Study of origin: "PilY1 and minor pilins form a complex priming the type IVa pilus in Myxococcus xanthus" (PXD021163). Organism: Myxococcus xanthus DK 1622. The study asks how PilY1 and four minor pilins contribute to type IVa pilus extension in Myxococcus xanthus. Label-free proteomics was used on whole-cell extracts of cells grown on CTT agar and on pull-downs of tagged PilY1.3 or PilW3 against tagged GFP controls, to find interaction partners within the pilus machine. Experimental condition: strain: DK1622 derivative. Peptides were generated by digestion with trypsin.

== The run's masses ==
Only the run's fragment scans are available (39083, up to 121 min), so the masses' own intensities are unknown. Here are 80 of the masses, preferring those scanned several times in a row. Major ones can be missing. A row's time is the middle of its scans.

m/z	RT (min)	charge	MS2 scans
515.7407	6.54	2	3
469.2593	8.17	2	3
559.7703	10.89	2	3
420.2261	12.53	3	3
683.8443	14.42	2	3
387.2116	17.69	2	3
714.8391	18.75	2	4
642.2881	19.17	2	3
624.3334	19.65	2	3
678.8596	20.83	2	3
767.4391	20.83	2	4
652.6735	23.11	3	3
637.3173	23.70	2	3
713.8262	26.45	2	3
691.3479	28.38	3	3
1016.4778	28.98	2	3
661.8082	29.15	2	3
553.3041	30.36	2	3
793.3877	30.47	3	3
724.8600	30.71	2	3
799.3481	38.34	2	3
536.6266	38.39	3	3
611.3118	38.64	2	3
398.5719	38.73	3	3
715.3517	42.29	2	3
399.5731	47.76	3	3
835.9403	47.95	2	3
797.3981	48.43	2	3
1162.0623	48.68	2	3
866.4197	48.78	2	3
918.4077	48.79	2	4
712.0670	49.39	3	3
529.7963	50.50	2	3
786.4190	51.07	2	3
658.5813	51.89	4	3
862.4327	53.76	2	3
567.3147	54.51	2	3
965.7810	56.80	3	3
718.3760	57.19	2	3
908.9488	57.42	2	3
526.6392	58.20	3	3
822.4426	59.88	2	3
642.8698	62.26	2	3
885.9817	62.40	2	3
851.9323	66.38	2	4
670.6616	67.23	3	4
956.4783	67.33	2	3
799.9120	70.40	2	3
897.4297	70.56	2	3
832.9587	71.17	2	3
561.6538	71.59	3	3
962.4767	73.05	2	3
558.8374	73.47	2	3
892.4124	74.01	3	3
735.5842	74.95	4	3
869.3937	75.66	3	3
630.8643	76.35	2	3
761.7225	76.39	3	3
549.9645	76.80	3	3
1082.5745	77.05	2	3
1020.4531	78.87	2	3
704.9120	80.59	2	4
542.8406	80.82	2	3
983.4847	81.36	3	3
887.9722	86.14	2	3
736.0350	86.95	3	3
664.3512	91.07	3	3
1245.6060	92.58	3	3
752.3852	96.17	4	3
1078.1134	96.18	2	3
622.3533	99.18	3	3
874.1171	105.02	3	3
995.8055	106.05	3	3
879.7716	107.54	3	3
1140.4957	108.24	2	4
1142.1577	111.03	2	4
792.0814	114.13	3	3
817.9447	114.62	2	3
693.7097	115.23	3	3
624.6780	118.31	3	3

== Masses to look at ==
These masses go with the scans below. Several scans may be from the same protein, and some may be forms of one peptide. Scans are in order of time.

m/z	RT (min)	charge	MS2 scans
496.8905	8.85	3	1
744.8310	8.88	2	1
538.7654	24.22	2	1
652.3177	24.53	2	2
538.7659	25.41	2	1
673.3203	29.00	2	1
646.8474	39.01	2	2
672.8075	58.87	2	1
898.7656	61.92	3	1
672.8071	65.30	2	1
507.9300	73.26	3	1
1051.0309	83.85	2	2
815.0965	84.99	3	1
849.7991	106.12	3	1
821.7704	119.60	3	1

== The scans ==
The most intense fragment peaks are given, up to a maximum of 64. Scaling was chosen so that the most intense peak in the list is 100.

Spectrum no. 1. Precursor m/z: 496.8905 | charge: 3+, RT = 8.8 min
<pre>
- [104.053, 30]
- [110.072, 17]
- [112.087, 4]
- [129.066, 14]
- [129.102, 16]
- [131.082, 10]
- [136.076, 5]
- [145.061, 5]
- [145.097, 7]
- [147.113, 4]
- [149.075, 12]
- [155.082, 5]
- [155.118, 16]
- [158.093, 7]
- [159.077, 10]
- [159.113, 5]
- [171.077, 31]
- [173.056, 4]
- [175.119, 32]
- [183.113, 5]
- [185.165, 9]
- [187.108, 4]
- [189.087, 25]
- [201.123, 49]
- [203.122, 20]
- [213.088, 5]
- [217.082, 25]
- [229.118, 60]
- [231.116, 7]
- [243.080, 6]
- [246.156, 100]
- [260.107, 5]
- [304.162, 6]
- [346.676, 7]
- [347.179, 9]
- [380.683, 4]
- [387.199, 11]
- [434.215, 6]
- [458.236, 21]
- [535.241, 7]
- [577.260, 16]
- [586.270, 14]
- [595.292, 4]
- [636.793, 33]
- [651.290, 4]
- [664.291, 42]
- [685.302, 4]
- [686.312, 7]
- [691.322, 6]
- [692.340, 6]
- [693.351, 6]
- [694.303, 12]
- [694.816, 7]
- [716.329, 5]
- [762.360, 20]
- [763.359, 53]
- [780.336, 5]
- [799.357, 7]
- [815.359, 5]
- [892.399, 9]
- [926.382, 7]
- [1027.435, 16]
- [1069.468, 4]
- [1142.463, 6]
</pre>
Candidate: TDTSERPDEPDAR 0.99
Labelled peaks:
<pre>
- [104.053, 30] "n/a"
- [110.072, 17] "n/a"
- [112.087, 4] "imm(R-17)"
- [129.066, 14] "n/a"
- [129.102, 16] "n/a"
- [131.082, 10] "n/a"
- [136.076, 5] "n/a"
- [145.061, 5] "n/a"
- [145.097, 7] "n/a"
- [147.113, 4] "n/a"
- [149.075, 12] "n/a"
- [155.082, 5] "n/a"
- [155.118, 16] "n/a"
- [158.093, 7] "y1-17"
- [159.077, 10] "n/a"
- [159.113, 5] "n/a"
- [171.077, 31] "n/a"
- [173.056, 4] "n/a"
- [175.119, 32] "y1"
- [183.113, 5] "n/a"
- [185.165, 9] "n/a"
- [187.108, 4] "n/a"
- [189.087, 25] "a2"
- [201.123, 49] "n/a"
- [203.122, 20] "n/a"
- [213.088, 5] "n/a"
- [217.082, 25] "b2"
- [229.118, 60] "n/a"
- [231.116, 7] "n/a"
- [243.080, 6] "n/a"
- [246.156, 100] "y2"
- [260.107, 5] "n/a"
- [304.162, 6] "n/a"
- [346.676, 7] "n/a"
- [347.179, 9] "n/a"
- [380.683, 4] "n/a"
- [387.199, 11] "n/a"
- [434.215, 6] "n/a"
- [458.236, 21] "y4"
- [535.241, 7] "n/a"
- [577.260, 16] "y10-18^2"
- [586.270, 14] "y10^2"
- [595.292, 4] "n/a"
- [636.793, 33] "y11^2"
- [651.290, 4] "n/a"
- [664.291, 42] "n/a"
- [685.302, 4] "y12-18^2"
- [686.312, 7] "n/a"
- [691.322, 6] "n/a"
- [692.340, 6] "n/a"
- [693.351, 6] "n/a"
- [694.303, 12] "y12^2"
- [694.816, 7] "n/a"
- [716.329, 5] "n/a"
- [762.360, 20] "n/a"
- [763.359, 53] "n/a"
- [780.336, 5] "n/a"
- [799.357, 7] "y7"
- [815.359, 5] "n/a"
- [892.399, 9] "n/a"
- [926.382, 7] "n/a"
- [1027.435, 16] "n/a"
- [1069.468, 4] "n/a"
- [1142.463, 6] "n/a"
</pre>

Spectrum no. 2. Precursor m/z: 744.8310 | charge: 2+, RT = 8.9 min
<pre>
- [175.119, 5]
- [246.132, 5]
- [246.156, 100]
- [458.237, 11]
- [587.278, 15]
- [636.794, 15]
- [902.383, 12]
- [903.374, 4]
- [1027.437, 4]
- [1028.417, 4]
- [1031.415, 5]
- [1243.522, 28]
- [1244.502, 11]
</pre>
Same neutral mass as scan 1, at another charge and at about the same time. Shared peaks include that scan's y1, y2, y4 and y11^2.
Candidate: TDTSERPDEPDAR 0.90
Labelled peaks:
<pre>
- [175.119, 5] "y1"
- [246.132, 5] "n/a"
- [246.156, 100] "y2"
- [458.237, 11] "y4"
- [587.278, 15] "y5"
- [636.794, 15] "y11^2"
- [902.383, 12] "b8"
- [903.374, 4] "n/a"
- [1027.437, 4] "n/a"
- [1028.417, 4] "n/a"
- [1031.415, 5] "n/a"
- [1243.522, 28] "n/a"
- [1244.502, 11] "n/a"
</pre>

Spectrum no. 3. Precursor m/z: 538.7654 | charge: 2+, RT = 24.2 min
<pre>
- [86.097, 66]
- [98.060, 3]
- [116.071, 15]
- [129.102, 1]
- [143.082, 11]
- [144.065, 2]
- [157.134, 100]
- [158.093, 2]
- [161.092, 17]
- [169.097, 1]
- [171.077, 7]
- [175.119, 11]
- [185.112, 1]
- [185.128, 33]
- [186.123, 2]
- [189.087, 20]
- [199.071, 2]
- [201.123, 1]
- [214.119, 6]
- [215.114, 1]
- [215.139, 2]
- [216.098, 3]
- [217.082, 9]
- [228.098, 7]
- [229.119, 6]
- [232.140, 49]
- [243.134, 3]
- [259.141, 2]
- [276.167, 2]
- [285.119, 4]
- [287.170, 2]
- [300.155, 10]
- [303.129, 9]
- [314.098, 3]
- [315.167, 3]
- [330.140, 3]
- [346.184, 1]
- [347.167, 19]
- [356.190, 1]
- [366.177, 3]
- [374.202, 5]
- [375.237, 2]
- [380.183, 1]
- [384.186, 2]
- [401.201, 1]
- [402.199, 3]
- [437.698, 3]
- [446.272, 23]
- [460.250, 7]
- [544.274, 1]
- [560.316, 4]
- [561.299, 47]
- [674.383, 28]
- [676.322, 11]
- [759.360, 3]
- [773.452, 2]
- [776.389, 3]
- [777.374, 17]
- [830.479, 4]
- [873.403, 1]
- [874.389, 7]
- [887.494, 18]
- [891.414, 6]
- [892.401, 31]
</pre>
Candidate: ALDTDTLN(+0.98)GR 0.99
Labelled peaks:
<pre>
- [86.097, 66] "imm(L/I)"
- [98.060, 3] "n/a"
- [116.071, 15] "n/a"
- [129.102, 1] "n/a"
- [143.082, 11] "n/a"
- [144.065, 2] "n/a"
- [157.134, 100] "a2"
- [158.093, 2] "y1-17"
- [161.092, 17] "n/a"
- [169.097, 1] "n/a"
- [171.077, 7] "n/a"
- [175.119, 11] "y1"
- [185.112, 1] "n/a"
- [185.128, 33] "b2"
- [186.123, 2] "n/a"
- [189.087, 20] "internal-DT-28"
- [199.071, 2] "internal-DT-18"
- [201.123, 1] "internal-LD-28"
- [214.119, 6] "n/a"
- [215.114, 1] "y2-17"
- [215.139, 2] "internal-TL"
- [216.098, 3] "n/a"
- [217.082, 9] "internal-DT"
- [228.098, 7] "n/a"
- [229.119, 6] "internal-LD"
- [232.140, 49] "y2"
- [243.134, 3] "n/a"
- [259.141, 2] "n/a"
- [276.167, 2] "n/a"
- [285.119, 4] "n/a"
- [287.170, 2] "n/a"
- [300.155, 10] "b3"
- [303.129, 9] "n/a"
- [314.098, 3] "n/a"
- [315.167, 3] "n/a"
- [330.140, 3] "y3-17"
- [346.184, 1] "n/a"
- [347.167, 19] "y3"
- [356.190, 1] "n/a"
- [366.177, 3] "n/a"
- [374.202, 5] "n/a"
- [375.237, 2] "n/a"
- [380.183, 1] "y7-18^2"
- [384.186, 2] "n/a"
- [401.201, 1] "b4"
- [402.199, 3] "n/a"
- [437.698, 3] "y8-18^2"
- [446.272, 23] "n/a"
- [460.250, 7] "y4"
- [544.274, 1] "y5-17"
- [560.316, 4] "n/a"
- [561.299, 47] "y5"
- [674.383, 28] "n/a"
- [676.322, 11] "y6"
- [759.360, 3] "y7-18"
- [773.452, 2] "n/a"
- [776.389, 3] "n/a"
- [777.374, 17] "y7"
- [830.479, 4] "n/a"
- [873.403, 1] "n/a"
- [874.389, 7] "y8-18"
- [887.494, 18] "n/a"
- [891.414, 6] "n/a"
- [892.401, 31] "y8"
</pre>

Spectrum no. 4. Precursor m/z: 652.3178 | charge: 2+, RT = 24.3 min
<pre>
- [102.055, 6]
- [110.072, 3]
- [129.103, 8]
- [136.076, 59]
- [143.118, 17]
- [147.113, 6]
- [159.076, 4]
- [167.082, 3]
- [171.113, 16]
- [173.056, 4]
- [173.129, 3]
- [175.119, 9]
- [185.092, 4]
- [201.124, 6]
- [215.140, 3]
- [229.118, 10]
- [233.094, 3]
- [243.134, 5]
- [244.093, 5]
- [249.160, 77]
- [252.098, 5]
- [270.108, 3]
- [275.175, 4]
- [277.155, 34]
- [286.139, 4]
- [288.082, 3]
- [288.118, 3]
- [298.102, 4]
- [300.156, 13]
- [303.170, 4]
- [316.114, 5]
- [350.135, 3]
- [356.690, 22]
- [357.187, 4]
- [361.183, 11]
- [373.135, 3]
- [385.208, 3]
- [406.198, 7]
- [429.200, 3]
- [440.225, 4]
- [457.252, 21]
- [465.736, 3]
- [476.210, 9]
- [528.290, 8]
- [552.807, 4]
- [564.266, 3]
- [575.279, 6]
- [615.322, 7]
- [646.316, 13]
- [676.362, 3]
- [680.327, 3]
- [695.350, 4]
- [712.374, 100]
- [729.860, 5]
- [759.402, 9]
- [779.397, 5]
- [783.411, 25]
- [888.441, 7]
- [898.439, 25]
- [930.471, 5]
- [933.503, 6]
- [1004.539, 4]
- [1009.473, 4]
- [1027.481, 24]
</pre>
Candidate: YLEN(+0.98)APSAPANR 0.99
Labelled peaks:
<pre>
- [102.055, 6] "imm(E)"
- [110.072, 3] "n/a"
- [129.103, 8] "n/a"
- [136.076, 59] "imm(Y)"
- [143.118, 17] "n/a"
- [147.113, 6] "n/a"
- [159.076, 4] "internal-SA"
- [167.082, 3] "internal-PS-18"
- [171.113, 16] "n/a"
- [173.056, 4] "n/a"
- [173.129, 3] "n/a"
- [175.119, 9] "y1"
- [185.092, 4] "internal-PS"
- [201.124, 6] "n/a"
- [215.140, 3] "internal-LE-28"
- [229.118, 10] "n/a"
- [233.094, 3] "n/a"
- [243.134, 5] "internal-LE"
- [244.093, 5] "n/a"
- [249.160, 77] "a2"
- [252.098, 5] "n/a"
- [270.108, 3] "n/a"
- [275.175, 4] "n/a"
- [277.155, 34] "b2"
- [286.139, 4] "n/a"
- [288.082, 3] "n/a"
- [288.118, 3] "n/a"
- [298.102, 4] "internal-EN(+0.98)A-18"
- [300.156, 13] "n/a"
- [303.170, 4] "n/a"
- [316.114, 5] "internal-EN(+0.98)A"
- [350.135, 3] "n/a"
- [356.690, 22] "y7^2"
- [357.187, 4] "n/a"
- [361.183, 11] "n/a"
- [373.135, 3] "n/a"
- [385.208, 3] "n/a"
- [406.198, 7] "b3"
- [429.200, 3] "internal-LEN(+0.98)A"
- [440.225, 4] "y4-17"
- [457.252, 21] "y4"
- [465.736, 3] "n/a"
- [476.210, 9] "n/a"
- [528.290, 8] "y5"
- [552.807, 4] "n/a"
- [564.266, 3] "n/a"
- [575.279, 6] "n/a"
- [615.322, 7] "y6"
- [646.316, 13] "n/a"
- [676.362, 3] "n/a"
- [680.327, 3] "n/a"
- [695.350, 4] "y7-17"
- [712.374, 100] "y7"
- [729.860, 5] "n/a"
- [759.402, 9] "n/a"
- [779.397, 5] "n/a"
- [783.411, 25] "y8"
- [888.441, 7] "n/a"
- [898.439, 25] "y9"
- [930.471, 5] "n/a"
- [933.503, 6] "n/a"
- [1004.539, 4] "n/a"
- [1009.473, 4] "y10-18"
- [1027.481, 24] "y10"
</pre>

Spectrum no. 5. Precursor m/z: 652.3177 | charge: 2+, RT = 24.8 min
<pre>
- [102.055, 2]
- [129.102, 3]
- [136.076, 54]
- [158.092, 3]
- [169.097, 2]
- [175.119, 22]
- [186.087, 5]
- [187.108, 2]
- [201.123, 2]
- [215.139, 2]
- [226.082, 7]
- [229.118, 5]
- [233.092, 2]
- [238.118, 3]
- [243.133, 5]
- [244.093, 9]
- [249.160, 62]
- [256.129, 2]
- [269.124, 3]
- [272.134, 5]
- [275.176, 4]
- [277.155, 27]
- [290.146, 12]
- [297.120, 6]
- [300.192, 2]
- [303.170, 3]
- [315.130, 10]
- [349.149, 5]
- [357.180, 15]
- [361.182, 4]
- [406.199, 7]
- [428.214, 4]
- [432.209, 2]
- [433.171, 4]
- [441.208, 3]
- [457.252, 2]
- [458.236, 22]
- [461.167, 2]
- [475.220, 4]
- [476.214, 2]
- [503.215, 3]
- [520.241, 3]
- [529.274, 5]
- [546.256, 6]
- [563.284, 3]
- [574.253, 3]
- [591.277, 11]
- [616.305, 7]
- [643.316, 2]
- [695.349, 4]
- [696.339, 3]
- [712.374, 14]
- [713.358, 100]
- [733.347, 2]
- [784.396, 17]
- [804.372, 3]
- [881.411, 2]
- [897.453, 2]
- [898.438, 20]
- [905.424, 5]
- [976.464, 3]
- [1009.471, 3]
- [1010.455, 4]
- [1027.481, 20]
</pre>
Same precursor as scan 4. A modification may sit on another residue here, which would move the fragments between the two sites. The peaks in common include that scan's b2, b3, y1, y9 and y10.
Candidate: YLENAPSAPAN(+0.98)R 0.99
Labelled peaks:
<pre>
- [102.055, 2] "imm(E)"
- [129.102, 3] "n/a"
- [136.076, 54] "imm(Y)"
- [158.092, 3] "y1-17"
- [169.097, 2] "internal-AP"
- [175.119, 22] "y1"
- [186.087, 5] "internal-NA"
- [187.108, 2] "n/a"
- [201.123, 2] "n/a"
- [215.139, 2] "internal-LE-28"
- [226.082, 7] "internal-EN-18"
- [229.118, 5] "n/a"
- [233.092, 2] "n/a"
- [238.118, 3] "internal-APS-18"
- [243.133, 5] "internal-LE"
- [244.093, 9] "internal-EN"
- [249.160, 62] "a2"
- [256.129, 2] "internal-APS"
- [269.124, 3] "n/a"
- [272.134, 5] "y2-18"
- [275.176, 4] "n/a"
- [277.155, 27] "b2"
- [290.146, 12] "y2"
- [297.120, 6] "internal-ENA-18"
- [300.192, 2] "n/a"
- [303.170, 3] "n/a"
- [315.130, 10] "internal-ENA"
- [349.149, 5] "n/a"
- [357.180, 15] "y7^2"
- [361.182, 4] "y3"
- [406.199, 7] "b3"
- [428.214, 4] "internal-LENA"
- [432.209, 2] "n/a"
- [433.171, 4] "n/a"
- [441.208, 3] "y4-17"
- [457.252, 2] "n/a"
- [458.236, 22] "y4"
- [461.167, 2] "n/a"
- [475.220, 4] "n/a"
- [476.214, 2] "n/a"
- [503.215, 3] "b4-17"
- [520.241, 3] "b4"
- [529.274, 5] "y5"
- [546.256, 6] "n/a"
- [563.284, 3] "a5"
- [574.253, 3] "b5-17"
- [591.277, 11] "b5"
- [616.305, 7] "y6"
- [643.316, 2] "p-18^2"
- [695.349, 4] "y7-18"
- [696.339, 3] "n/a"
- [712.374, 14] "n/a"
- [713.358, 100] "y7"
- [733.347, 2] "n/a"
- [784.396, 17] "y8"
- [804.372, 3] "n/a"
- [881.411, 2] "y9-17"
- [897.453, 2] "n/a"
- [898.438, 20] "y9"
- [905.424, 5] "n/a"
- [976.464, 3] "n/a"
- [1009.471, 3] "y10-18"
- [1010.455, 4] "y10-17"
- [1027.481, 20] "y10"
</pre>

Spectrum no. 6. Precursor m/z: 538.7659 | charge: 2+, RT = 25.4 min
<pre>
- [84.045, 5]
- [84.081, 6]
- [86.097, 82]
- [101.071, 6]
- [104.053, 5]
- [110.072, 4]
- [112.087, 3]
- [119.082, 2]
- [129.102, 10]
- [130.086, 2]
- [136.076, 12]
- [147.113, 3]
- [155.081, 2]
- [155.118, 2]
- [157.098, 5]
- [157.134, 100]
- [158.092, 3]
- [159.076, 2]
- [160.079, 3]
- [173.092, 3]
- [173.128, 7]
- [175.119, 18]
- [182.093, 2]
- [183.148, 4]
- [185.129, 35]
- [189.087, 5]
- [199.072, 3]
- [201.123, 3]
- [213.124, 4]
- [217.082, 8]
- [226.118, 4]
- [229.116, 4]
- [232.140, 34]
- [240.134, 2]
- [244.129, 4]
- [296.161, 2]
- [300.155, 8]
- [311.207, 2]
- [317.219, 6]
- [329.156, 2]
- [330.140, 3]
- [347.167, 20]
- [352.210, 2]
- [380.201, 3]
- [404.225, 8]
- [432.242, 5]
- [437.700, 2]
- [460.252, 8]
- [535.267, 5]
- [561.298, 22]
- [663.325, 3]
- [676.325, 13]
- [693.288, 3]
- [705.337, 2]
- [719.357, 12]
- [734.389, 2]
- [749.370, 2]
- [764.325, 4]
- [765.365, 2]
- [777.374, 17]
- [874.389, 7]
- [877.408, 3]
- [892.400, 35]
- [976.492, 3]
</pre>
The same precursor as scan 3. Shared peaks include scan 3's y1, y2, y3, y4, y5, y6, y7 and y8.
Candidate: ALDTDTLN(+0.98)GR 0.99
Labelled peaks:
<pre>
- [84.045, 5] "n/a"
- [84.081, 6] "n/a"
- [86.097, 82] "imm(L/I)"
- [101.071, 6] "n/a"
- [104.053, 5] "n/a"
- [110.072, 4] "n/a"
- [112.087, 3] "imm(R-17)"
- [119.082, 2] "n/a"
- [129.102, 10] "n/a"
- [130.086, 2] "n/a"
- [136.076, 12] "n/a"
- [147.113, 3] "n/a"
- [155.081, 2] "n/a"
- [155.118, 2] "n/a"
- [157.098, 5] "n/a"
- [157.134, 100] "a2"
- [158.092, 3] "y1-17"
- [159.076, 2] "n/a"
- [160.079, 3] "n/a"
- [173.092, 3] "n/a"
- [173.128, 7] "n/a"
- [175.119, 18] "y1"
- [182.093, 2] "n/a"
- [183.148, 4] "n/a"
- [185.129, 35] "b2"
- [189.087, 5] "internal-DT-28"
- [199.072, 3] "internal-DT-18"
- [201.123, 3] "n/a"
- [213.124, 4] "n/a"
- [217.082, 8] "internal-DT"
- [226.118, 4] "n/a"
- [229.116, 4] "n/a"
- [232.140, 34] "y2"
- [240.134, 2] "n/a"
- [244.129, 4] "n/a"
- [296.161, 2] "n/a"
- [300.155, 8] "b3"
- [311.207, 2] "n/a"
- [317.219, 6] "n/a"
- [329.156, 2] "y3-18"
- [330.140, 3] "y3-17"
- [347.167, 20] "y3"
- [352.210, 2] "n/a"
- [380.201, 3] "n/a"
- [404.225, 8] "n/a"
- [432.242, 5] "n/a"
- [437.700, 2] "y8-18^2"
- [460.252, 8] "y4"
- [535.267, 5] "n/a"
- [561.298, 22] "y5"
- [663.325, 3] "n/a"
- [676.325, 13] "y6"
- [693.288, 3] "n/a"
- [705.337, 2] "n/a"
- [719.357, 12] "n/a"
- [734.389, 2] "n/a"
- [749.370, 2] "n/a"
- [764.325, 4] "n/a"
- [765.365, 2] "n/a"
- [777.374, 17] "y7"
- [874.389, 7] "y8-18"
- [877.408, 3] "n/a"
- [892.400, 35] "y8"
- [976.492, 3] "n/a"
</pre>

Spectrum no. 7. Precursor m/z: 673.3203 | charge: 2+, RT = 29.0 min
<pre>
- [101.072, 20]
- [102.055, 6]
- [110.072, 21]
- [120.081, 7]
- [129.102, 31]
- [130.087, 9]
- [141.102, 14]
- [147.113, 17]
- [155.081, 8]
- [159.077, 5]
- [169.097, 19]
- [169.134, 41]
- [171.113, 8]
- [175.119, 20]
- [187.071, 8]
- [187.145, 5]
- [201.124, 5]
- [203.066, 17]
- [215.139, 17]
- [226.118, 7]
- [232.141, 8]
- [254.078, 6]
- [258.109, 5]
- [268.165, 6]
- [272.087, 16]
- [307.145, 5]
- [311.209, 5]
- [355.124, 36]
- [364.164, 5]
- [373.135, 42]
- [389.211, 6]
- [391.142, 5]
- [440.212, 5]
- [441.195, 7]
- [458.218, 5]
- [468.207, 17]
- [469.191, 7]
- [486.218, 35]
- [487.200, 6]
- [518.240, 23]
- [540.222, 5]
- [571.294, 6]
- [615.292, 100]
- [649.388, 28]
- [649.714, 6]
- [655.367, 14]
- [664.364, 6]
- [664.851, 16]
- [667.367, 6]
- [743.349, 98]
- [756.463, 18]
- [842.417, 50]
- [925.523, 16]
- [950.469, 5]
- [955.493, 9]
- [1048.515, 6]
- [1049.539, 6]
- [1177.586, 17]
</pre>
Candidate: DSSTLVAGPPGC(+57.02)GK 0.90
Labelled peaks:
<pre>
- [101.072, 20] "n/a"
- [102.055, 6] "n/a"
- [110.072, 21] "n/a"
- [120.081, 7] "n/a"
- [129.102, 31] "y1-18"
- [130.087, 9] "y1-17"
- [141.102, 14] "n/a"
- [147.113, 17] "y1"
- [155.081, 8] "internal-GP"
- [159.077, 5] "n/a"
- [169.097, 19] "n/a"
- [169.134, 41] "n/a"
- [171.113, 8] "internal-VA"
- [175.119, 20] "n/a"
- [187.071, 8] "n/a"
- [187.145, 5] "internal-TL-28"
- [201.124, 5] "n/a"
- [203.066, 17] "b2"
- [215.139, 17] "internal-TL"
- [226.118, 7] "internal-AGP"
- [232.141, 8] "n/a"
- [254.078, 6] "n/a"
- [258.109, 5] "n/a"
- [268.165, 6] "n/a"
- [272.087, 16] "b3-18"
- [307.145, 5] "n/a"
- [311.209, 5] "n/a"
- [355.124, 36] "n/a"
- [364.164, 5] "y3"
- [373.135, 42] "b4-18"
- [389.211, 6] "n/a"
- [391.142, 5] "b4"
- [440.212, 5] "n/a"
- [441.195, 7] "n/a"
- [458.218, 5] "n/a"
- [468.207, 17] "n/a"
- [469.191, 7] "n/a"
- [486.218, 35] "b5-18"
- [487.200, 6] "n/a"
- [518.240, 23] "y5"
- [540.222, 5] "n/a"
- [571.294, 6] "n/a"
- [615.292, 100] "y6"
- [649.388, 28] "n/a"
- [649.714, 6] "n/a"
- [655.367, 14] "n/a"
- [664.364, 6] "n/a"
- [664.851, 16] "n/a"
- [667.367, 6] "n/a"
- [743.349, 98] "y8"
- [756.463, 18] "n/a"
- [842.417, 50] "y9"
- [925.523, 16] "n/a"
- [950.469, 5] "n/a"
- [955.493, 9] "y10"
- [1048.515, 6] "n/a"
- [1049.539, 6] "n/a"
- [1177.586, 17] "n/a"
</pre>

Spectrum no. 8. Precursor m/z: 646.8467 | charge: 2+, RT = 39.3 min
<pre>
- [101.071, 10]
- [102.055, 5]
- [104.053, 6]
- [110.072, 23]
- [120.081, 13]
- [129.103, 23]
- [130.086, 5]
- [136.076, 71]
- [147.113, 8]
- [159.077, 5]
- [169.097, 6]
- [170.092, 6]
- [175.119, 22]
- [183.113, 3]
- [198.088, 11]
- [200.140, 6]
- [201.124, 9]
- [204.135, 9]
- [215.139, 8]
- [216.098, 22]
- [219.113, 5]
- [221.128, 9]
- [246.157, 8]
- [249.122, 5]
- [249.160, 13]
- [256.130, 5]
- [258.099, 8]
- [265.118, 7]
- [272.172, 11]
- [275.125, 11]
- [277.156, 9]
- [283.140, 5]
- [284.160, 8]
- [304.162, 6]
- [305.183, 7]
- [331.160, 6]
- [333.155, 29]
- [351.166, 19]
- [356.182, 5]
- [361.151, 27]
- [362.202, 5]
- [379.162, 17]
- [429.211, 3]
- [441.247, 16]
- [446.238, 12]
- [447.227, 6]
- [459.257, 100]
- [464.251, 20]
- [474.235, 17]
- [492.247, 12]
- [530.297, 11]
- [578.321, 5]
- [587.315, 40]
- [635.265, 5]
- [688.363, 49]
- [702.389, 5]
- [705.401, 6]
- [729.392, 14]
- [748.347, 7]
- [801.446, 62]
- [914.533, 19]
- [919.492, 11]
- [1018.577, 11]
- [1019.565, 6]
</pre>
Candidate: GGTYIITGAPGTGK 0.99
Labelled peaks:
<pre>
- [101.071, 10] "n/a"
- [102.055, 5] "n/a"
- [104.053, 6] "n/a"
- [110.072, 23] "n/a"
- [120.081, 13] "n/a"
- [129.103, 23] "y1-18"
- [130.086, 5] "y1-17"
- [136.076, 71] "imm(Y)"
- [147.113, 8] "y1"
- [159.077, 5] "internal-GT"
- [169.097, 6] "internal-AP"
- [170.092, 6] "n/a"
- [175.119, 22] "n/a"
- [183.113, 3] "n/a"
- [198.088, 11] "b3-18"
- [200.140, 6] "n/a"
- [201.124, 9] "n/a"
- [204.135, 9] "y2"
- [215.139, 8] "internal-IT"
- [216.098, 22] "b3"
- [219.113, 5] "n/a"
- [221.128, 9] "n/a"
- [246.157, 8] "n/a"
- [249.122, 5] "n/a"
- [249.160, 13] "internal-YI-28"
- [256.130, 5] "internal-PGT"
- [258.099, 8] "n/a"
- [265.118, 7] "internal-TY"
- [272.172, 11] "n/a"
- [275.125, 11] "n/a"
- [277.156, 9] "internal-YI"
- [283.140, 5] "internal-GAPG"
- [284.160, 8] "n/a"
- [304.162, 6] "n/a"
- [305.183, 7] "y3"
- [331.160, 6] "n/a"
- [333.155, 29] "n/a"
- [351.166, 19] "a4"
- [356.182, 5] "n/a"
- [361.151, 27] "b4-18"
- [362.202, 5] "y4"
- [379.162, 17] "b4"
- [429.211, 3] "n/a"
- [441.247, 16] "y5-18"
- [446.238, 12] "n/a"
- [447.227, 6] "n/a"
- [459.257, 100] "y5"
- [464.251, 20] "a5"
- [474.235, 17] "b5-18"
- [492.247, 12] "b5"
- [530.297, 11] "y6"
- [578.321, 5] "n/a"
- [587.315, 40] "y7"
- [635.265, 5] "n/a"
- [688.363, 49] "y8"
- [702.389, 5] "n/a"
- [705.401, 6] "n/a"
- [729.392, 14] "n/a"
- [748.347, 7] "n/a"
- [801.446, 62] "y9"
- [914.533, 19] "y10"
- [919.492, 11] "n/a"
- [1018.577, 11] "n/a"
- [1019.565, 6] "n/a"
</pre>

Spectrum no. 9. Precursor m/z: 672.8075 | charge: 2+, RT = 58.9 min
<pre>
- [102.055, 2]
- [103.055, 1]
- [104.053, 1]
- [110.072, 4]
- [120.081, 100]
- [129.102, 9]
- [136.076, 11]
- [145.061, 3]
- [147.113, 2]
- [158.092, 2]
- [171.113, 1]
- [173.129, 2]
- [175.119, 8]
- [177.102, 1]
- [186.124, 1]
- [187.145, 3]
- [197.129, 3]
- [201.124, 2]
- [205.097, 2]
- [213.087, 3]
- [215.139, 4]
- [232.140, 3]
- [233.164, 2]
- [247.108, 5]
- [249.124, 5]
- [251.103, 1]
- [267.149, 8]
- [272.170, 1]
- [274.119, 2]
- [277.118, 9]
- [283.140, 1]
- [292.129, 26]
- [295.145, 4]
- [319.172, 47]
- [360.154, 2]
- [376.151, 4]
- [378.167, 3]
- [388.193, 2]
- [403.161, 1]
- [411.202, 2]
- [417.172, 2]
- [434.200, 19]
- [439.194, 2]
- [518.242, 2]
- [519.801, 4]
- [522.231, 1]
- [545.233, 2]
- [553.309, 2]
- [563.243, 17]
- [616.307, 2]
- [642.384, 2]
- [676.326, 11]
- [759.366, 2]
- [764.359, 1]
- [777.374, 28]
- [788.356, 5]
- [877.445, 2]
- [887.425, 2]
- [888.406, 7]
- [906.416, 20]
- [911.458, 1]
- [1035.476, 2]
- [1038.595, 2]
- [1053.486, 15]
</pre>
Candidate: SGFFETLEN(+0.98)SGR 0.99
Labelled peaks:
<pre>
- [102.055, 2] "imm(E)"
- [103.055, 1] "n/a"
- [104.053, 1] "n/a"
- [110.072, 4] "n/a"
- [120.081, 100] "imm(F)"
- [129.102, 9] "n/a"
- [136.076, 11] "n/a"
- [145.061, 3] "b2"
- [147.113, 2] "n/a"
- [158.092, 2] "y1-17"
- [171.113, 1] "n/a"
- [173.129, 2] "n/a"
- [175.119, 8] "y1"
- [177.102, 1] "internal-GF-28"
- [186.124, 1] "n/a"
- [187.145, 3] "internal-TL-28"
- [197.129, 3] "internal-TL-18"
- [201.124, 2] "n/a"
- [205.097, 2] "internal-GF"
- [213.087, 3] "n/a"
- [215.139, 4] "internal-TL"
- [232.140, 3] "y2"
- [233.164, 2] "n/a"
- [247.108, 5] "n/a"
- [249.124, 5] "internal-FE-28"
- [251.103, 1] "n/a"
- [267.149, 8] "internal-FF-28"
- [272.170, 1] "n/a"
- [274.119, 2] "b3-18"
- [277.118, 9] "internal-FE"
- [283.140, 1] "n/a"
- [292.129, 26] "b3"
- [295.145, 4] "internal-FF"
- [319.172, 47] "y3"
- [360.154, 2] "internal-FET-18"
- [376.151, 4] "n/a"
- [378.167, 3] "internal-FET"
- [388.193, 2] "n/a"
- [403.161, 1] "n/a"
- [411.202, 2] "a4"
- [417.172, 2] "y4-17"
- [434.200, 19] "y4"
- [439.194, 2] "b4"
- [518.242, 2] "y9-18^2"
- [519.801, 4] "n/a"
- [522.231, 1] "n/a"
- [545.233, 2] "y5-18"
- [553.309, 2] "n/a"
- [563.243, 17] "y5"
- [616.307, 2] "n/a"
- [642.384, 2] "n/a"
- [676.326, 11] "y6"
- [759.366, 2] "y7-18"
- [764.359, 1] "b7-18"
- [777.374, 28] "y7"
- [788.356, 5] "n/a"
- [877.445, 2] "n/a"
- [887.425, 2] "n/a"
- [888.406, 7] "y8-18"
- [906.416, 20] "y8"
- [911.458, 1] "n/a"
- [1035.476, 2] "y9-18"
- [1038.595, 2] "n/a"
- [1053.486, 15] "y9"
</pre>

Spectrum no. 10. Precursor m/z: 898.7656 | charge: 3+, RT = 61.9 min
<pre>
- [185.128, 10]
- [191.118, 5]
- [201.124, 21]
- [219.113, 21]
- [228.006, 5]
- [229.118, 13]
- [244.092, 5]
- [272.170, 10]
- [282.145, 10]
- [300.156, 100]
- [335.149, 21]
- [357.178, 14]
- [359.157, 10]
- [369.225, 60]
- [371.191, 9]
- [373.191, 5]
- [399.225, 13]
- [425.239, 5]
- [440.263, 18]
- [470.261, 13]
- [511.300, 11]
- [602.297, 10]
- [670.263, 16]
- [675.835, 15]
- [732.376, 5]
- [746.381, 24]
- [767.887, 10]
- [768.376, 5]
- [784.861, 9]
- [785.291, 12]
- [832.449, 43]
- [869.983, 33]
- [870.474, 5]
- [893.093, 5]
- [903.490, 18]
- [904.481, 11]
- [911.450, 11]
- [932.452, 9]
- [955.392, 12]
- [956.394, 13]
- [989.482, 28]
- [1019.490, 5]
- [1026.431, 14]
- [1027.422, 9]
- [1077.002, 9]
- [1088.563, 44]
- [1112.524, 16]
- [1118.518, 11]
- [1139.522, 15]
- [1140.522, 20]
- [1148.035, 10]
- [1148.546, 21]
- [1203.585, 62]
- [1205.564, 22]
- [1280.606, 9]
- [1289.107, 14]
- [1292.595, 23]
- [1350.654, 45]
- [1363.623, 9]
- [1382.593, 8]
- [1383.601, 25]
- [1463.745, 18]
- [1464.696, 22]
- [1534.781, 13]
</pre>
Candidate: GIEVAADSESAEALFN(+0.98)GQAPSHAAPPR picked at isotope +1 0.90
Labelled peaks:
<pre>
- [185.128, 10] "internal-AL"
- [191.118, 5] "n/a"
- [201.124, 21] "internal-EV-28"
- [219.113, 21] "n/a"
- [228.006, 5] "n/a"
- [229.118, 13] "internal-EV"
- [244.092, 5] "n/a"
- [272.170, 10] "y2"
- [282.145, 10] "b3-18"
- [300.156, 100] "b3"
- [335.149, 21] "n/a"
- [357.178, 14] "internal-VAAD"
- [359.157, 10] "internal-SAEA"
- [369.225, 60] "y3"
- [371.191, 9] "internal-EVAA"
- [373.191, 5] "n/a"
- [399.225, 13] "b4"
- [425.239, 5] "n/a"
- [440.263, 18] "y4"
- [470.261, 13] "b5"
- [511.300, 11] "y5"
- [602.297, 10] "y12^2"
- [670.263, 16] "n/a"
- [675.835, 15] "y13^2"
- [732.376, 5] "y14^2"
- [746.381, 24] "n/a"
- [767.887, 10] "y15^2"
- [768.376, 5] "n/a"
- [784.861, 9] "n/a"
- [785.291, 12] "n/a"
- [832.449, 43] "y8"
- [869.983, 33] "n/a"
- [870.474, 5] "n/a"
- [893.093, 5] "n/a"
- [903.490, 18] "y9"
- [904.481, 11] "n/a"
- [911.450, 11] "y18^2"
- [932.452, 9] "n/a"
- [955.392, 12] "n/a"
- [956.394, 13] "n/a"
- [989.482, 28] "n/a"
- [1019.490, 5] "y20^2"
- [1026.431, 14] "n/a"
- [1027.422, 9] "n/a"
- [1077.002, 9] "y21^2"
- [1088.563, 44] "y11"
- [1112.524, 16] "y22^2"
- [1118.518, 11] "b23-18^2"
- [1139.522, 15] "y23-17^2"
- [1140.522, 20] "n/a"
- [1148.035, 10] "y23^2"
- [1148.546, 21] "y23^2 13C"
- [1203.585, 62] "y12"
- [1205.564, 22] "n/a"
- [1280.606, 9] "n/a"
- [1289.107, 14] "n/a"
- [1292.595, 23] "n/a"
- [1350.654, 45] "y13"
- [1363.623, 9] "n/a"
- [1382.593, 8] "n/a"
- [1383.601, 25] "n/a"
- [1463.745, 18] "y14"
- [1464.696, 22] "n/a"
- [1534.781, 13] "y15"
</pre>

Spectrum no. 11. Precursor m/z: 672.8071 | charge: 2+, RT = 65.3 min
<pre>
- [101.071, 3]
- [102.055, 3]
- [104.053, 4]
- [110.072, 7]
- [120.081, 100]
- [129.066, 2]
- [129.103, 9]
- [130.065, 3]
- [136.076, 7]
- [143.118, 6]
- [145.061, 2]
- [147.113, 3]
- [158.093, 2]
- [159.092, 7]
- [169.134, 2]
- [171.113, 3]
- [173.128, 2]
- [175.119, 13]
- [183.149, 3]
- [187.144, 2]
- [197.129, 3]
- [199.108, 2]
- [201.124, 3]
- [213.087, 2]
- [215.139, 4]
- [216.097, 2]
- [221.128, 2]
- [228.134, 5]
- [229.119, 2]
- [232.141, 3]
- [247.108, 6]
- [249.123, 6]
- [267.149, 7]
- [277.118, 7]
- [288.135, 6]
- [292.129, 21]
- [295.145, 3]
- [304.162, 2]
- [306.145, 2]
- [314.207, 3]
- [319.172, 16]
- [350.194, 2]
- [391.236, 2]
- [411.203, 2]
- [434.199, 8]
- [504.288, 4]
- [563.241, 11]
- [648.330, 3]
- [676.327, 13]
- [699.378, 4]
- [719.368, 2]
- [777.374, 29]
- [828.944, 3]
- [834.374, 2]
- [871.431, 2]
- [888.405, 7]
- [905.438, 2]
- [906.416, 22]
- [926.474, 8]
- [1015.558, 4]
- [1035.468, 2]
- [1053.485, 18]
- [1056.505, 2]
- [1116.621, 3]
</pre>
The same precursor as scan 9, but 6 min later. Shared peaks include that scan's y2, y3, y4, y5, y6, y7, y8 and y9.
Candidate: SGFFETLEN(+0.98)SGR 0.99
Labelled peaks:
<pre>
- [101.071, 3] "n/a"
- [102.055, 3] "imm(E)"
- [104.053, 4] "n/a"
- [110.072, 7] "n/a"
- [120.081, 100] "imm(F)"
- [129.066, 2] "n/a"
- [129.103, 9] "n/a"
- [130.065, 3] "n/a"
- [136.076, 7] "n/a"
- [143.118, 6] "n/a"
- [145.061, 2] "b2"
- [147.113, 3] "n/a"
- [158.093, 2] "y1-17"
- [159.092, 7] "n/a"
- [169.134, 2] "n/a"
- [171.113, 3] "n/a"
- [173.128, 2] "n/a"
- [175.119, 13] "y1"
- [183.149, 3] "n/a"
- [187.144, 2] "internal-TL-28"
- [197.129, 3] "internal-TL-18"
- [199.108, 2] "n/a"
- [201.124, 3] "n/a"
- [213.087, 2] "n/a"
- [215.139, 4] "internal-TL"
- [216.097, 2] "n/a"
- [221.128, 2] "n/a"
- [228.134, 5] "n/a"
- [229.119, 2] "n/a"
- [232.141, 3] "y2"
- [247.108, 6] "n/a"
- [249.123, 6] "internal-FE-28"
- [267.149, 7] "internal-FF-28"
- [277.118, 7] "internal-FE"
- [288.135, 6] "n/a"
- [292.129, 21] "b3"
- [295.145, 3] "internal-FF"
- [304.162, 2] "n/a"
- [306.145, 2] "n/a"
- [314.207, 3] "n/a"
- [319.172, 16] "y3"
- [350.194, 2] "n/a"
- [391.236, 2] "n/a"
- [411.203, 2] "n/a"
- [434.199, 8] "y4"
- [504.288, 4] "n/a"
- [563.241, 11] "y5"
- [648.330, 3] "n/a"
- [676.327, 13] "y6"
- [699.378, 4] "n/a"
- [719.368, 2] "n/a"
- [777.374, 29] "y7"
- [828.944, 3] "n/a"
- [834.374, 2] "n/a"
- [871.431, 2] "n/a"
- [888.405, 7] "y8-18"
- [905.438, 2] "n/a"
- [906.416, 22] "y8"
- [926.474, 8] "n/a"
- [1015.558, 4] "n/a"
- [1035.468, 2] "y9-18"
- [1053.485, 18] "y9"
- [1056.505, 2] "n/a"
- [1116.621, 3] "n/a"
</pre>

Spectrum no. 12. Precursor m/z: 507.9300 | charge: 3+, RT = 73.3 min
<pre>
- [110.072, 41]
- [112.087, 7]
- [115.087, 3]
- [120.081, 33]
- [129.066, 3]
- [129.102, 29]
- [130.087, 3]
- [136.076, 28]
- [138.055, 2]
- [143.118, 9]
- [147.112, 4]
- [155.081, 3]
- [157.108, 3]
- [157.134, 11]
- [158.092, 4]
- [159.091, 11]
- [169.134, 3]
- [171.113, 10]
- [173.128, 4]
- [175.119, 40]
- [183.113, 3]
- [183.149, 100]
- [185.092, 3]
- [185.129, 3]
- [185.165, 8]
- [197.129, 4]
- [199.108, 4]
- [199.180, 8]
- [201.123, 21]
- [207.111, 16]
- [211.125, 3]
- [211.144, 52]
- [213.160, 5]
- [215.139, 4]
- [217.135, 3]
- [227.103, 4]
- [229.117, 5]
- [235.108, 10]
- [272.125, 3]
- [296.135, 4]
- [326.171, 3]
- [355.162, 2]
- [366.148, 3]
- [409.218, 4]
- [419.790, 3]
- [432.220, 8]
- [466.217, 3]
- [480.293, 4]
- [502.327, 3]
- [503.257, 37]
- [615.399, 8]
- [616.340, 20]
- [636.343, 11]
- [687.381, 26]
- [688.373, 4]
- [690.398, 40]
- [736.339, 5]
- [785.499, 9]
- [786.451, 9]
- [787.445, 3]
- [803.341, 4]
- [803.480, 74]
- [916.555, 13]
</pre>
Candidate: YAMVDGVVALAQER 0.99
Labelled peaks:
<pre>
- [110.072, 41] "n/a"
- [112.087, 7] "imm(R-17)"
- [115.087, 3] "n/a"
- [120.081, 33] "n/a"
- [129.066, 3] "n/a"
- [129.102, 29] "n/a"
- [130.087, 3] "n/a"
- [136.076, 28] "imm(Y)"
- [138.055, 2] "n/a"
- [143.118, 9] "n/a"
- [147.112, 4] "n/a"
- [155.081, 3] "n/a"
- [157.108, 3] "y1-18"
- [157.134, 11] "n/a"
- [158.092, 4] "y1-17"
- [159.091, 11] "n/a"
- [169.134, 3] "n/a"
- [171.113, 10] "n/a"
- [173.128, 4] "n/a"
- [175.119, 40] "y1"
- [183.113, 3] "n/a"
- [183.149, 100] "n/a"
- [185.092, 3] "n/a"
- [185.129, 3] "n/a"
- [185.165, 8] "n/a"
- [197.129, 4] "n/a"
- [199.108, 4] "n/a"
- [199.180, 8] "n/a"
- [201.123, 21] "n/a"
- [207.111, 16] "a2"
- [211.125, 3] "n/a"
- [211.144, 52] "n/a"
- [213.160, 5] "n/a"
- [215.139, 4] "n/a"
- [217.135, 3] "n/a"
- [227.103, 4] "n/a"
- [229.117, 5] "n/a"
- [235.108, 10] "b2"
- [272.125, 3] "internal-VDG"
- [296.135, 4] "n/a"
- [326.171, 3] "n/a"
- [355.162, 2] "n/a"
- [366.148, 3] "b3"
- [409.218, 4] "n/a"
- [419.790, 3] "n/a"
- [432.220, 8] "y3"
- [466.217, 3] "n/a"
- [480.293, 4] "n/a"
- [502.327, 3] "n/a"
- [503.257, 37] "y4"
- [615.399, 8] "n/a"
- [616.340, 20] "y5"
- [636.343, 11] "n/a"
- [687.381, 26] "y6"
- [688.373, 4] "n/a"
- [690.398, 40] "n/a"
- [736.339, 5] "b7"
- [785.499, 9] "n/a"
- [786.451, 9] "y7"
- [787.445, 3] "n/a"
- [803.341, 4] "n/a"
- [803.480, 74] "n/a"
- [916.555, 13] "n/a"
</pre>

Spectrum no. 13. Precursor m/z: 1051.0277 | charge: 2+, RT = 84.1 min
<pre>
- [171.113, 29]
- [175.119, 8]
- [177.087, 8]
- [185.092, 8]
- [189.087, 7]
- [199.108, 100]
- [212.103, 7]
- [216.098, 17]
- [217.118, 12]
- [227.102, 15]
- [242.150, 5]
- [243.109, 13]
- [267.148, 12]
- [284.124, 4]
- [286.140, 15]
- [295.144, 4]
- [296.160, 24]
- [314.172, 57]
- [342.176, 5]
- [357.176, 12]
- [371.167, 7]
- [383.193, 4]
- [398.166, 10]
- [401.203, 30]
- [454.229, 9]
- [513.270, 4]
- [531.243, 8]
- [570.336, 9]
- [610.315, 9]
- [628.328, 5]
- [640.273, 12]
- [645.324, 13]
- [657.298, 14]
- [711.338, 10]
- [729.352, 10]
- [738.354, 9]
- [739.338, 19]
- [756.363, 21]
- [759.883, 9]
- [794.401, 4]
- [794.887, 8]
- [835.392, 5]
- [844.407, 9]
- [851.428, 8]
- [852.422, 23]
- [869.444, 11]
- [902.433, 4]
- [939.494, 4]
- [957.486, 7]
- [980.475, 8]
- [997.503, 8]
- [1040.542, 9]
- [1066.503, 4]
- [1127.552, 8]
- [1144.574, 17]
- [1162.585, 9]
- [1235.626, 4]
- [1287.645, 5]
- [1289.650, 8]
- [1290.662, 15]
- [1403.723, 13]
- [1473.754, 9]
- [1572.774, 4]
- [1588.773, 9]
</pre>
Candidate: NTAQNQVIQFLN(+0.98)TGVASPTP 0.95
Labelled peaks:
<pre>
- [171.113, 29] "internal-VA"
- [175.119, 8] "n/a"
- [177.087, 8] "n/a"
- [185.092, 8] "internal-SP"
- [189.087, 7] "n/a"
- [199.108, 100] "y2-18"
- [212.103, 7] "n/a"
- [216.098, 17] "b2"
- [217.118, 12] "y2"
- [227.102, 15] "n/a"
- [242.150, 5] "internal-IQ"
- [243.109, 13] "internal-QN"
- [267.148, 12] "n/a"
- [284.124, 4] "n/a"
- [286.140, 15] "internal-SPT"
- [295.144, 4] "n/a"
- [296.160, 24] "y3-18"
- [314.172, 57] "y3"
- [342.176, 5] "internal-NQV"
- [357.176, 12] "internal-ASPT"
- [371.167, 7] "internal-QNQ"
- [383.193, 4] "y4-18"
- [398.166, 10] "b4-17"
- [401.203, 30] "y4"
- [454.229, 9] "y5-18"
- [513.270, 4] "n/a"
- [531.243, 8] "n/a"
- [570.336, 9] "n/a"
- [610.315, 9] "y7-18"
- [628.328, 5] "y7"
- [640.273, 12] "b6-17"
- [645.324, 13] "n/a"
- [657.298, 14] "b6"
- [711.338, 10] "n/a"
- [729.352, 10] "n/a"
- [738.354, 9] "b7-18"
- [739.338, 19] "b7-17"
- [756.363, 21] "b7"
- [759.883, 9] "n/a"
- [794.401, 4] "n/a"
- [794.887, 8] "n/a"
- [835.392, 5] "n/a"
- [844.407, 9] "y9"
- [851.428, 8] "b8-18"
- [852.422, 23] "b8-17"
- [869.444, 11] "b8"
- [902.433, 4] "n/a"
- [939.494, 4] "n/a"
- [957.486, 7] "y10"
- [980.475, 8] "b9-17"
- [997.503, 8] "b9"
- [1040.542, 9] "n/a"
- [1066.503, 4] "n/a"
- [1127.552, 8] "b10-17"
- [1144.574, 17] "b10"
- [1162.585, 9] "n/a"
- [1235.626, 4] "n/a"
- [1287.645, 5] "n/a"
- [1289.650, 8] "n/a"
- [1290.662, 15] "n/a"
- [1403.723, 13] "n/a"
- [1473.754, 9] "b13"
- [1572.774, 4] "n/a"
- [1588.773, 9] "n/a"
</pre>

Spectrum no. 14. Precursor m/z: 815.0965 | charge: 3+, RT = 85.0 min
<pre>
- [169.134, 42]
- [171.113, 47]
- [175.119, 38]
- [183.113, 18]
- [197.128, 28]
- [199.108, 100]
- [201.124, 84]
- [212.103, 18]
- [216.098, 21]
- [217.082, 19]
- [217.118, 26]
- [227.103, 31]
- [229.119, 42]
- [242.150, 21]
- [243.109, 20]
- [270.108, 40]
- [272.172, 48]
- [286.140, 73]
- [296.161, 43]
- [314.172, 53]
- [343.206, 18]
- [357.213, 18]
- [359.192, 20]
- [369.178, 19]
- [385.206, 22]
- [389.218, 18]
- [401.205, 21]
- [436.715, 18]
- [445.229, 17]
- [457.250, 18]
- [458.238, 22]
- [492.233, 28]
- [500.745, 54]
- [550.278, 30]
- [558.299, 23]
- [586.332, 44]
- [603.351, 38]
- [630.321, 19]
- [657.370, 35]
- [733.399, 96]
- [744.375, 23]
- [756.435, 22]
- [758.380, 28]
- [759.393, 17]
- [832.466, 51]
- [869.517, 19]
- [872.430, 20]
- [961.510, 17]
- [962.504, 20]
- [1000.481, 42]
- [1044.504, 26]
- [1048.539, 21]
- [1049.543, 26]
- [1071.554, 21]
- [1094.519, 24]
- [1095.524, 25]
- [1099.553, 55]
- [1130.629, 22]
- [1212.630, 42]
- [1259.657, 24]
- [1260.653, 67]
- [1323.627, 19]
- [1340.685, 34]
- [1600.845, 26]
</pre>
Against scan 13, this peptide measures about 342.23 Da heavier. The peaks in common include scan 13's y2, y3 and y4.
Candidate: SVRN(+0.98)TAQNQVIQFLNTGVASPTP 0.70
Labelled peaks:
<pre>
- [169.134, 42] "n/a"
- [171.113, 47] "n/a"
- [175.119, 38] "n/a"
- [183.113, 18] "n/a"
- [197.128, 28] "n/a"
- [199.108, 100] "y2-18"
- [201.124, 84] "n/a"
- [212.103, 18] "n/a"
- [216.098, 21] "n/a"
- [217.082, 19] "n/a"
- [217.118, 26] "y2"
- [227.103, 31] "n/a"
- [229.119, 42] "n/a"
- [242.150, 21] "n/a"
- [243.109, 20] "n/a"
- [270.108, 40] "n/a"
- [272.172, 48] "n/a"
- [286.140, 73] "internal-SPT"
- [296.161, 43] "y3-18"
- [314.172, 53] "y3"
- [343.206, 18] "b3"
- [357.213, 18] "n/a"
- [359.192, 20] "n/a"
- [369.178, 19] "n/a"
- [385.206, 22] "n/a"
- [389.218, 18] "internal-IQF"
- [401.205, 21] "y4"
- [436.715, 18] "b8^2"
- [445.229, 17] "n/a"
- [457.250, 18] "n/a"
- [458.238, 22] "b4"
- [492.233, 28] "b9-17^2"
- [500.745, 54] "b9^2"
- [550.278, 30] "b10^2"
- [558.299, 23] "n/a"
- [586.332, 44] "n/a"
- [603.351, 38] "n/a"
- [630.321, 19] "b6"
- [657.370, 35] "n/a"
- [733.399, 96] "n/a"
- [744.375, 23] "b13^2"
- [756.435, 22] "n/a"
- [758.380, 28] "b7"
- [759.393, 17] "n/a"
- [832.466, 51] "n/a"
- [869.517, 19] "n/a"
- [872.430, 20] "b8"
- [961.510, 17] "n/a"
- [962.504, 20] "n/a"
- [1000.481, 42] "b9"
- [1044.504, 26] "n/a"
- [1048.539, 21] "n/a"
- [1049.543, 26] "n/a"
- [1071.554, 21] "a10"
- [1094.519, 24] "n/a"
- [1095.524, 25] "n/a"
- [1099.553, 55] "b10"
- [1130.629, 22] "n/a"
- [1212.630, 42] "b11"
- [1259.657, 24] "n/a"
- [1260.653, 67] "n/a"
- [1323.627, 19] "n/a"
- [1340.685, 34] "b12"
- [1600.845, 26] "b14"
</pre>

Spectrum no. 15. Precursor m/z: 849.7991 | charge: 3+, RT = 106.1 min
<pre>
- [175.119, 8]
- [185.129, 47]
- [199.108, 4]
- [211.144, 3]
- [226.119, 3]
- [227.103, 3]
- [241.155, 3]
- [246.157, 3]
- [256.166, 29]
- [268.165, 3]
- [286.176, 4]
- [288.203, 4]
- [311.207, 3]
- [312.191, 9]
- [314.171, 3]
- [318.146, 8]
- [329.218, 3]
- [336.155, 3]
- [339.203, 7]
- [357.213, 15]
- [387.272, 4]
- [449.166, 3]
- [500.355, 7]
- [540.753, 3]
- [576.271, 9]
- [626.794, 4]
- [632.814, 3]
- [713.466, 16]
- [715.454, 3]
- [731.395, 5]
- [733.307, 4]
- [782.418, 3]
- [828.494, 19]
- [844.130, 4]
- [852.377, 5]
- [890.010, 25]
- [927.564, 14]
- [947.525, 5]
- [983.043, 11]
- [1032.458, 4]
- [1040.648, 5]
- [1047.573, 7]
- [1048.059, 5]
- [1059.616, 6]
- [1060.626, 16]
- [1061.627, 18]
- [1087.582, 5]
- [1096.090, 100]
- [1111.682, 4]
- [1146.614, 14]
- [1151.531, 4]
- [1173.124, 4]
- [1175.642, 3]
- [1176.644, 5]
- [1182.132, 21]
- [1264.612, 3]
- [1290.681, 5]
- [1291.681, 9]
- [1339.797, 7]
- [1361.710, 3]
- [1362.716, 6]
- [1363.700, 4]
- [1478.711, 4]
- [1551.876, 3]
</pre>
Candidate: ALATPEADARPDVEALVDNVLVLR 0.99
Labelled peaks:
<pre>
- [175.119, 8] "y1"
- [185.129, 47] "b2"
- [199.108, 4] "internal-TP"
- [211.144, 3] "n/a"
- [226.119, 3] "n/a"
- [227.103, 3] "internal-PE"
- [241.155, 3] "n/a"
- [246.157, 3] "n/a"
- [256.166, 29] "b3"
- [268.165, 3] "internal-LAT-18"
- [286.176, 4] "internal-LAT"
- [288.203, 4] "y2"
- [311.207, 3] "n/a"
- [312.191, 9] "n/a"
- [314.171, 3] "internal-EAL"
- [318.146, 8] "n/a"
- [329.218, 3] "a4"
- [336.155, 3] "n/a"
- [339.203, 7] "b4-18"
- [357.213, 15] "b4"
- [387.272, 4] "y3"
- [449.166, 3] "n/a"
- [500.355, 7] "y4"
- [540.753, 3] "n/a"
- [576.271, 9] "n/a"
- [626.794, 4] "n/a"
- [632.814, 3] "n/a"
- [713.466, 16] "y6"
- [715.454, 3] "n/a"
- [731.395, 5] "n/a"
- [733.307, 4] "n/a"
- [782.418, 3] "n/a"
- [828.494, 19] "y7"
- [844.130, 4] "p-17^3"
- [852.377, 5] "n/a"
- [890.010, 25] "y16^2"
- [927.564, 14] "y8"
- [947.525, 5] "y17^2"
- [983.043, 11] "y18^2"
- [1032.458, 4] "n/a"
- [1040.648, 5] "y9"
- [1047.573, 7] "y19^2"
- [1048.059, 5] "n/a"
- [1059.616, 6] "n/a"
- [1060.626, 16] "n/a"
- [1061.627, 18] "n/a"
- [1087.582, 5] "y20-17^2"
- [1096.090, 100] "y20^2"
- [1111.682, 4] "y10"
- [1146.614, 14] "y21^2"
- [1151.531, 4] "n/a"
- [1173.124, 4] "y22-18^2"
- [1175.642, 3] "n/a"
- [1176.644, 5] "n/a"
- [1182.132, 21] "y22^2"
- [1264.612, 3] "n/a"
- [1290.681, 5] "n/a"
- [1291.681, 9] "n/a"
- [1339.797, 7] "y12"
- [1361.710, 3] "n/a"
- [1362.716, 6] "n/a"
- [1363.700, 4] "n/a"
- [1478.711, 4] "n/a"
- [1551.876, 3] "y14"
</pre>

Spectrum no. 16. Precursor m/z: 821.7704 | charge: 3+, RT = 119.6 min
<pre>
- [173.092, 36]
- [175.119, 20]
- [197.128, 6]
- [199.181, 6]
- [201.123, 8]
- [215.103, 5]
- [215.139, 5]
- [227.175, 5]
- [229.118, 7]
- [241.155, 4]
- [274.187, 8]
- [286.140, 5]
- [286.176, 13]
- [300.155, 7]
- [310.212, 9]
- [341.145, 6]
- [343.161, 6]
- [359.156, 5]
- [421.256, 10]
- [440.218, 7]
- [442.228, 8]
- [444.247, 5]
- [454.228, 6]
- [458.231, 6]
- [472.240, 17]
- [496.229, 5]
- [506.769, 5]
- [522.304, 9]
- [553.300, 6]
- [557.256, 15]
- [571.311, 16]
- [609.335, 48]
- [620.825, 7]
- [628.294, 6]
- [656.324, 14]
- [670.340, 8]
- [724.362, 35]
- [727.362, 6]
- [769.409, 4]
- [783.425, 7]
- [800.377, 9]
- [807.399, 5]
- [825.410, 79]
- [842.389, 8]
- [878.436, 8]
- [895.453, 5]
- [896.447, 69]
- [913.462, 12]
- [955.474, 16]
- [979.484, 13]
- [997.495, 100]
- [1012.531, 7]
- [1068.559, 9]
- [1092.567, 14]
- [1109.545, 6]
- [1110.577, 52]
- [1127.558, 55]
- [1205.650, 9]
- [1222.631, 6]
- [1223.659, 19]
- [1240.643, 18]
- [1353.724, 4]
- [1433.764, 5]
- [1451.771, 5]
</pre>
Candidate: TALN(+0.98)AVGGDLVDILLTATDSTFVR 0.98
Labelled peaks:
<pre>
- [173.092, 36] "b2"
- [175.119, 20] "y1"
- [197.128, 6] "internal-LT-18"
- [199.181, 6] "internal-IL-28"
- [201.123, 8] "internal-LN(+0.98)-28"
- [215.103, 5] "internal-VD"
- [215.139, 5] "internal-LT"
- [227.175, 5] "internal-IL"
- [229.118, 7] "internal-LN(+0.98)"
- [241.155, 4] "n/a"
- [274.187, 8] "y2"
- [286.140, 5] "internal-N(+0.98)AV"
- [286.176, 13] "b3"
- [300.155, 7] "internal-ALN(+0.98)"
- [310.212, 9] "n/a"
- [341.145, 6] "n/a"
- [343.161, 6] "internal-N(+0.98)AVG"
- [359.156, 5] "n/a"
- [421.256, 10] "y3"
- [440.218, 7] "y8-17^2"
- [442.228, 8] "n/a"
- [444.247, 5] "a5"
- [454.228, 6] "b5-18"
- [458.231, 6] "n/a"
- [472.240, 17] "b5"
- [496.229, 5] "n/a"
- [506.769, 5] "n/a"
- [522.304, 9] "y4"
- [553.300, 6] "b6-18"
- [557.256, 15] "n/a"
- [571.311, 16] "b6"
- [609.335, 48] "y5"
- [620.825, 7] "n/a"
- [628.294, 6] "n/a"
- [656.324, 14] "n/a"
- [670.340, 8] "n/a"
- [724.362, 35] "y6"
- [727.362, 6] "n/a"
- [769.409, 4] "n/a"
- [783.425, 7] "n/a"
- [800.377, 9] "b9"
- [807.399, 5] "y7-18"
- [825.410, 79] "y7"
- [842.389, 8] "n/a"
- [878.436, 8] "y8-18"
- [895.453, 5] "b10-18"
- [896.447, 69] "y8"
- [913.462, 12] "b10"
- [955.474, 16] "n/a"
- [979.484, 13] "y9-18"
- [997.495, 100] "y9"
- [1012.531, 7] "b11"
- [1068.559, 9] "n/a"
- [1092.567, 14] "y10-18"
- [1109.545, 6] "b12-18"
- [1110.577, 52] "y10"
- [1127.558, 55] "b12"
- [1205.650, 9] "y11-18"
- [1222.631, 6] "b13-18"
- [1223.659, 19] "y11"
- [1240.643, 18] "b13"
- [1353.724, 4] "b14"
- [1433.764, 5] "y13-18"
- [1451.771, 5] "y13"
</pre>

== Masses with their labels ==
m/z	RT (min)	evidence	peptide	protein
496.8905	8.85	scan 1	TDTSERPDEPDAR	non-specific serine/threonine protein kinase (Q1CWG1)
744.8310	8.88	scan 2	TDTSERPDEPDAR	non-specific serine/threonine protein kinase (Q1CWG1)
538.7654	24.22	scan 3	ALDTDTLN(+0.98)GR	Lipoprotein (Q1CWS1)
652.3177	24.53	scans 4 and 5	YLEN(+0.98)APSAPANR	Lipoprotein (Q1CWS1)
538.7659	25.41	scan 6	ALDTDTLN(+0.98)GR	Lipoprotein (Q1CWS1)
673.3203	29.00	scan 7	DSSTLVAGPPGC(+57.02)GK	non-specific serine/threonine protein kinase (Q1CWG1)
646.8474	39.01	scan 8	GGTYIITGAPGTGK	non-specific serine/threonine protein kinase (Q1CWG1)
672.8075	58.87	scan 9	SGFFETLEN(+0.98)SGR	Lipoprotein (Q1CWS1)
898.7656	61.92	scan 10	GIEVAADSESAEALFN(+0.98)GQAPSHAAPPR picked at isotope +1	non-specific serine/threonine protein kinase (Q1CWG1)
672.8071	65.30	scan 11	SGFFETLEN(+0.98)SGR	Lipoprotein (Q1CWS1)
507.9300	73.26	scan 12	YAMVDGVVALAQER	non-specific serine/threonine protein kinase (Q1CWG1)
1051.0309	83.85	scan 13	NTAQNQVIQFLN(+0.98)TGVASPTP	Lipoprotein (Q1CWS1)
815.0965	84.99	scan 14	SVRN(+0.98)TAQNQVIQFLNTGVASPTP (uncertain)	Lipoprotein (Q1CWS1), if the peptide is right
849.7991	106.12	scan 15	ALATPEADARPDVEALVDNVLVLR	non-specific serine/threonine protein kinase (Q1CWG1)
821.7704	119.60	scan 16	TALN(+0.98)AVGGDLVDILLTATDSTFVR	Lipoprotein (Q1CWS1)

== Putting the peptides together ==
- Scans 1, 2, 7, 8, 10, 12 and 15: 6 peptides of non-specific serine/threonine protein kinase (MXAN_7149, Q1CWG1). These scans cover residues 2-14, 33-46, 180-193, 268-281, 406-429 and 464-490 of its 514 residues.
- Scans 3, 4, 5, 6, 9, 11, 13 and 16: 5 peptides of Lipoprotein (MXAN_7039, Q1CWS1). These scans cover residues 791-800, 839-862, 865-876, 905-916 and 996-1015 of its 1015 residues. Scan 14 may belong here too.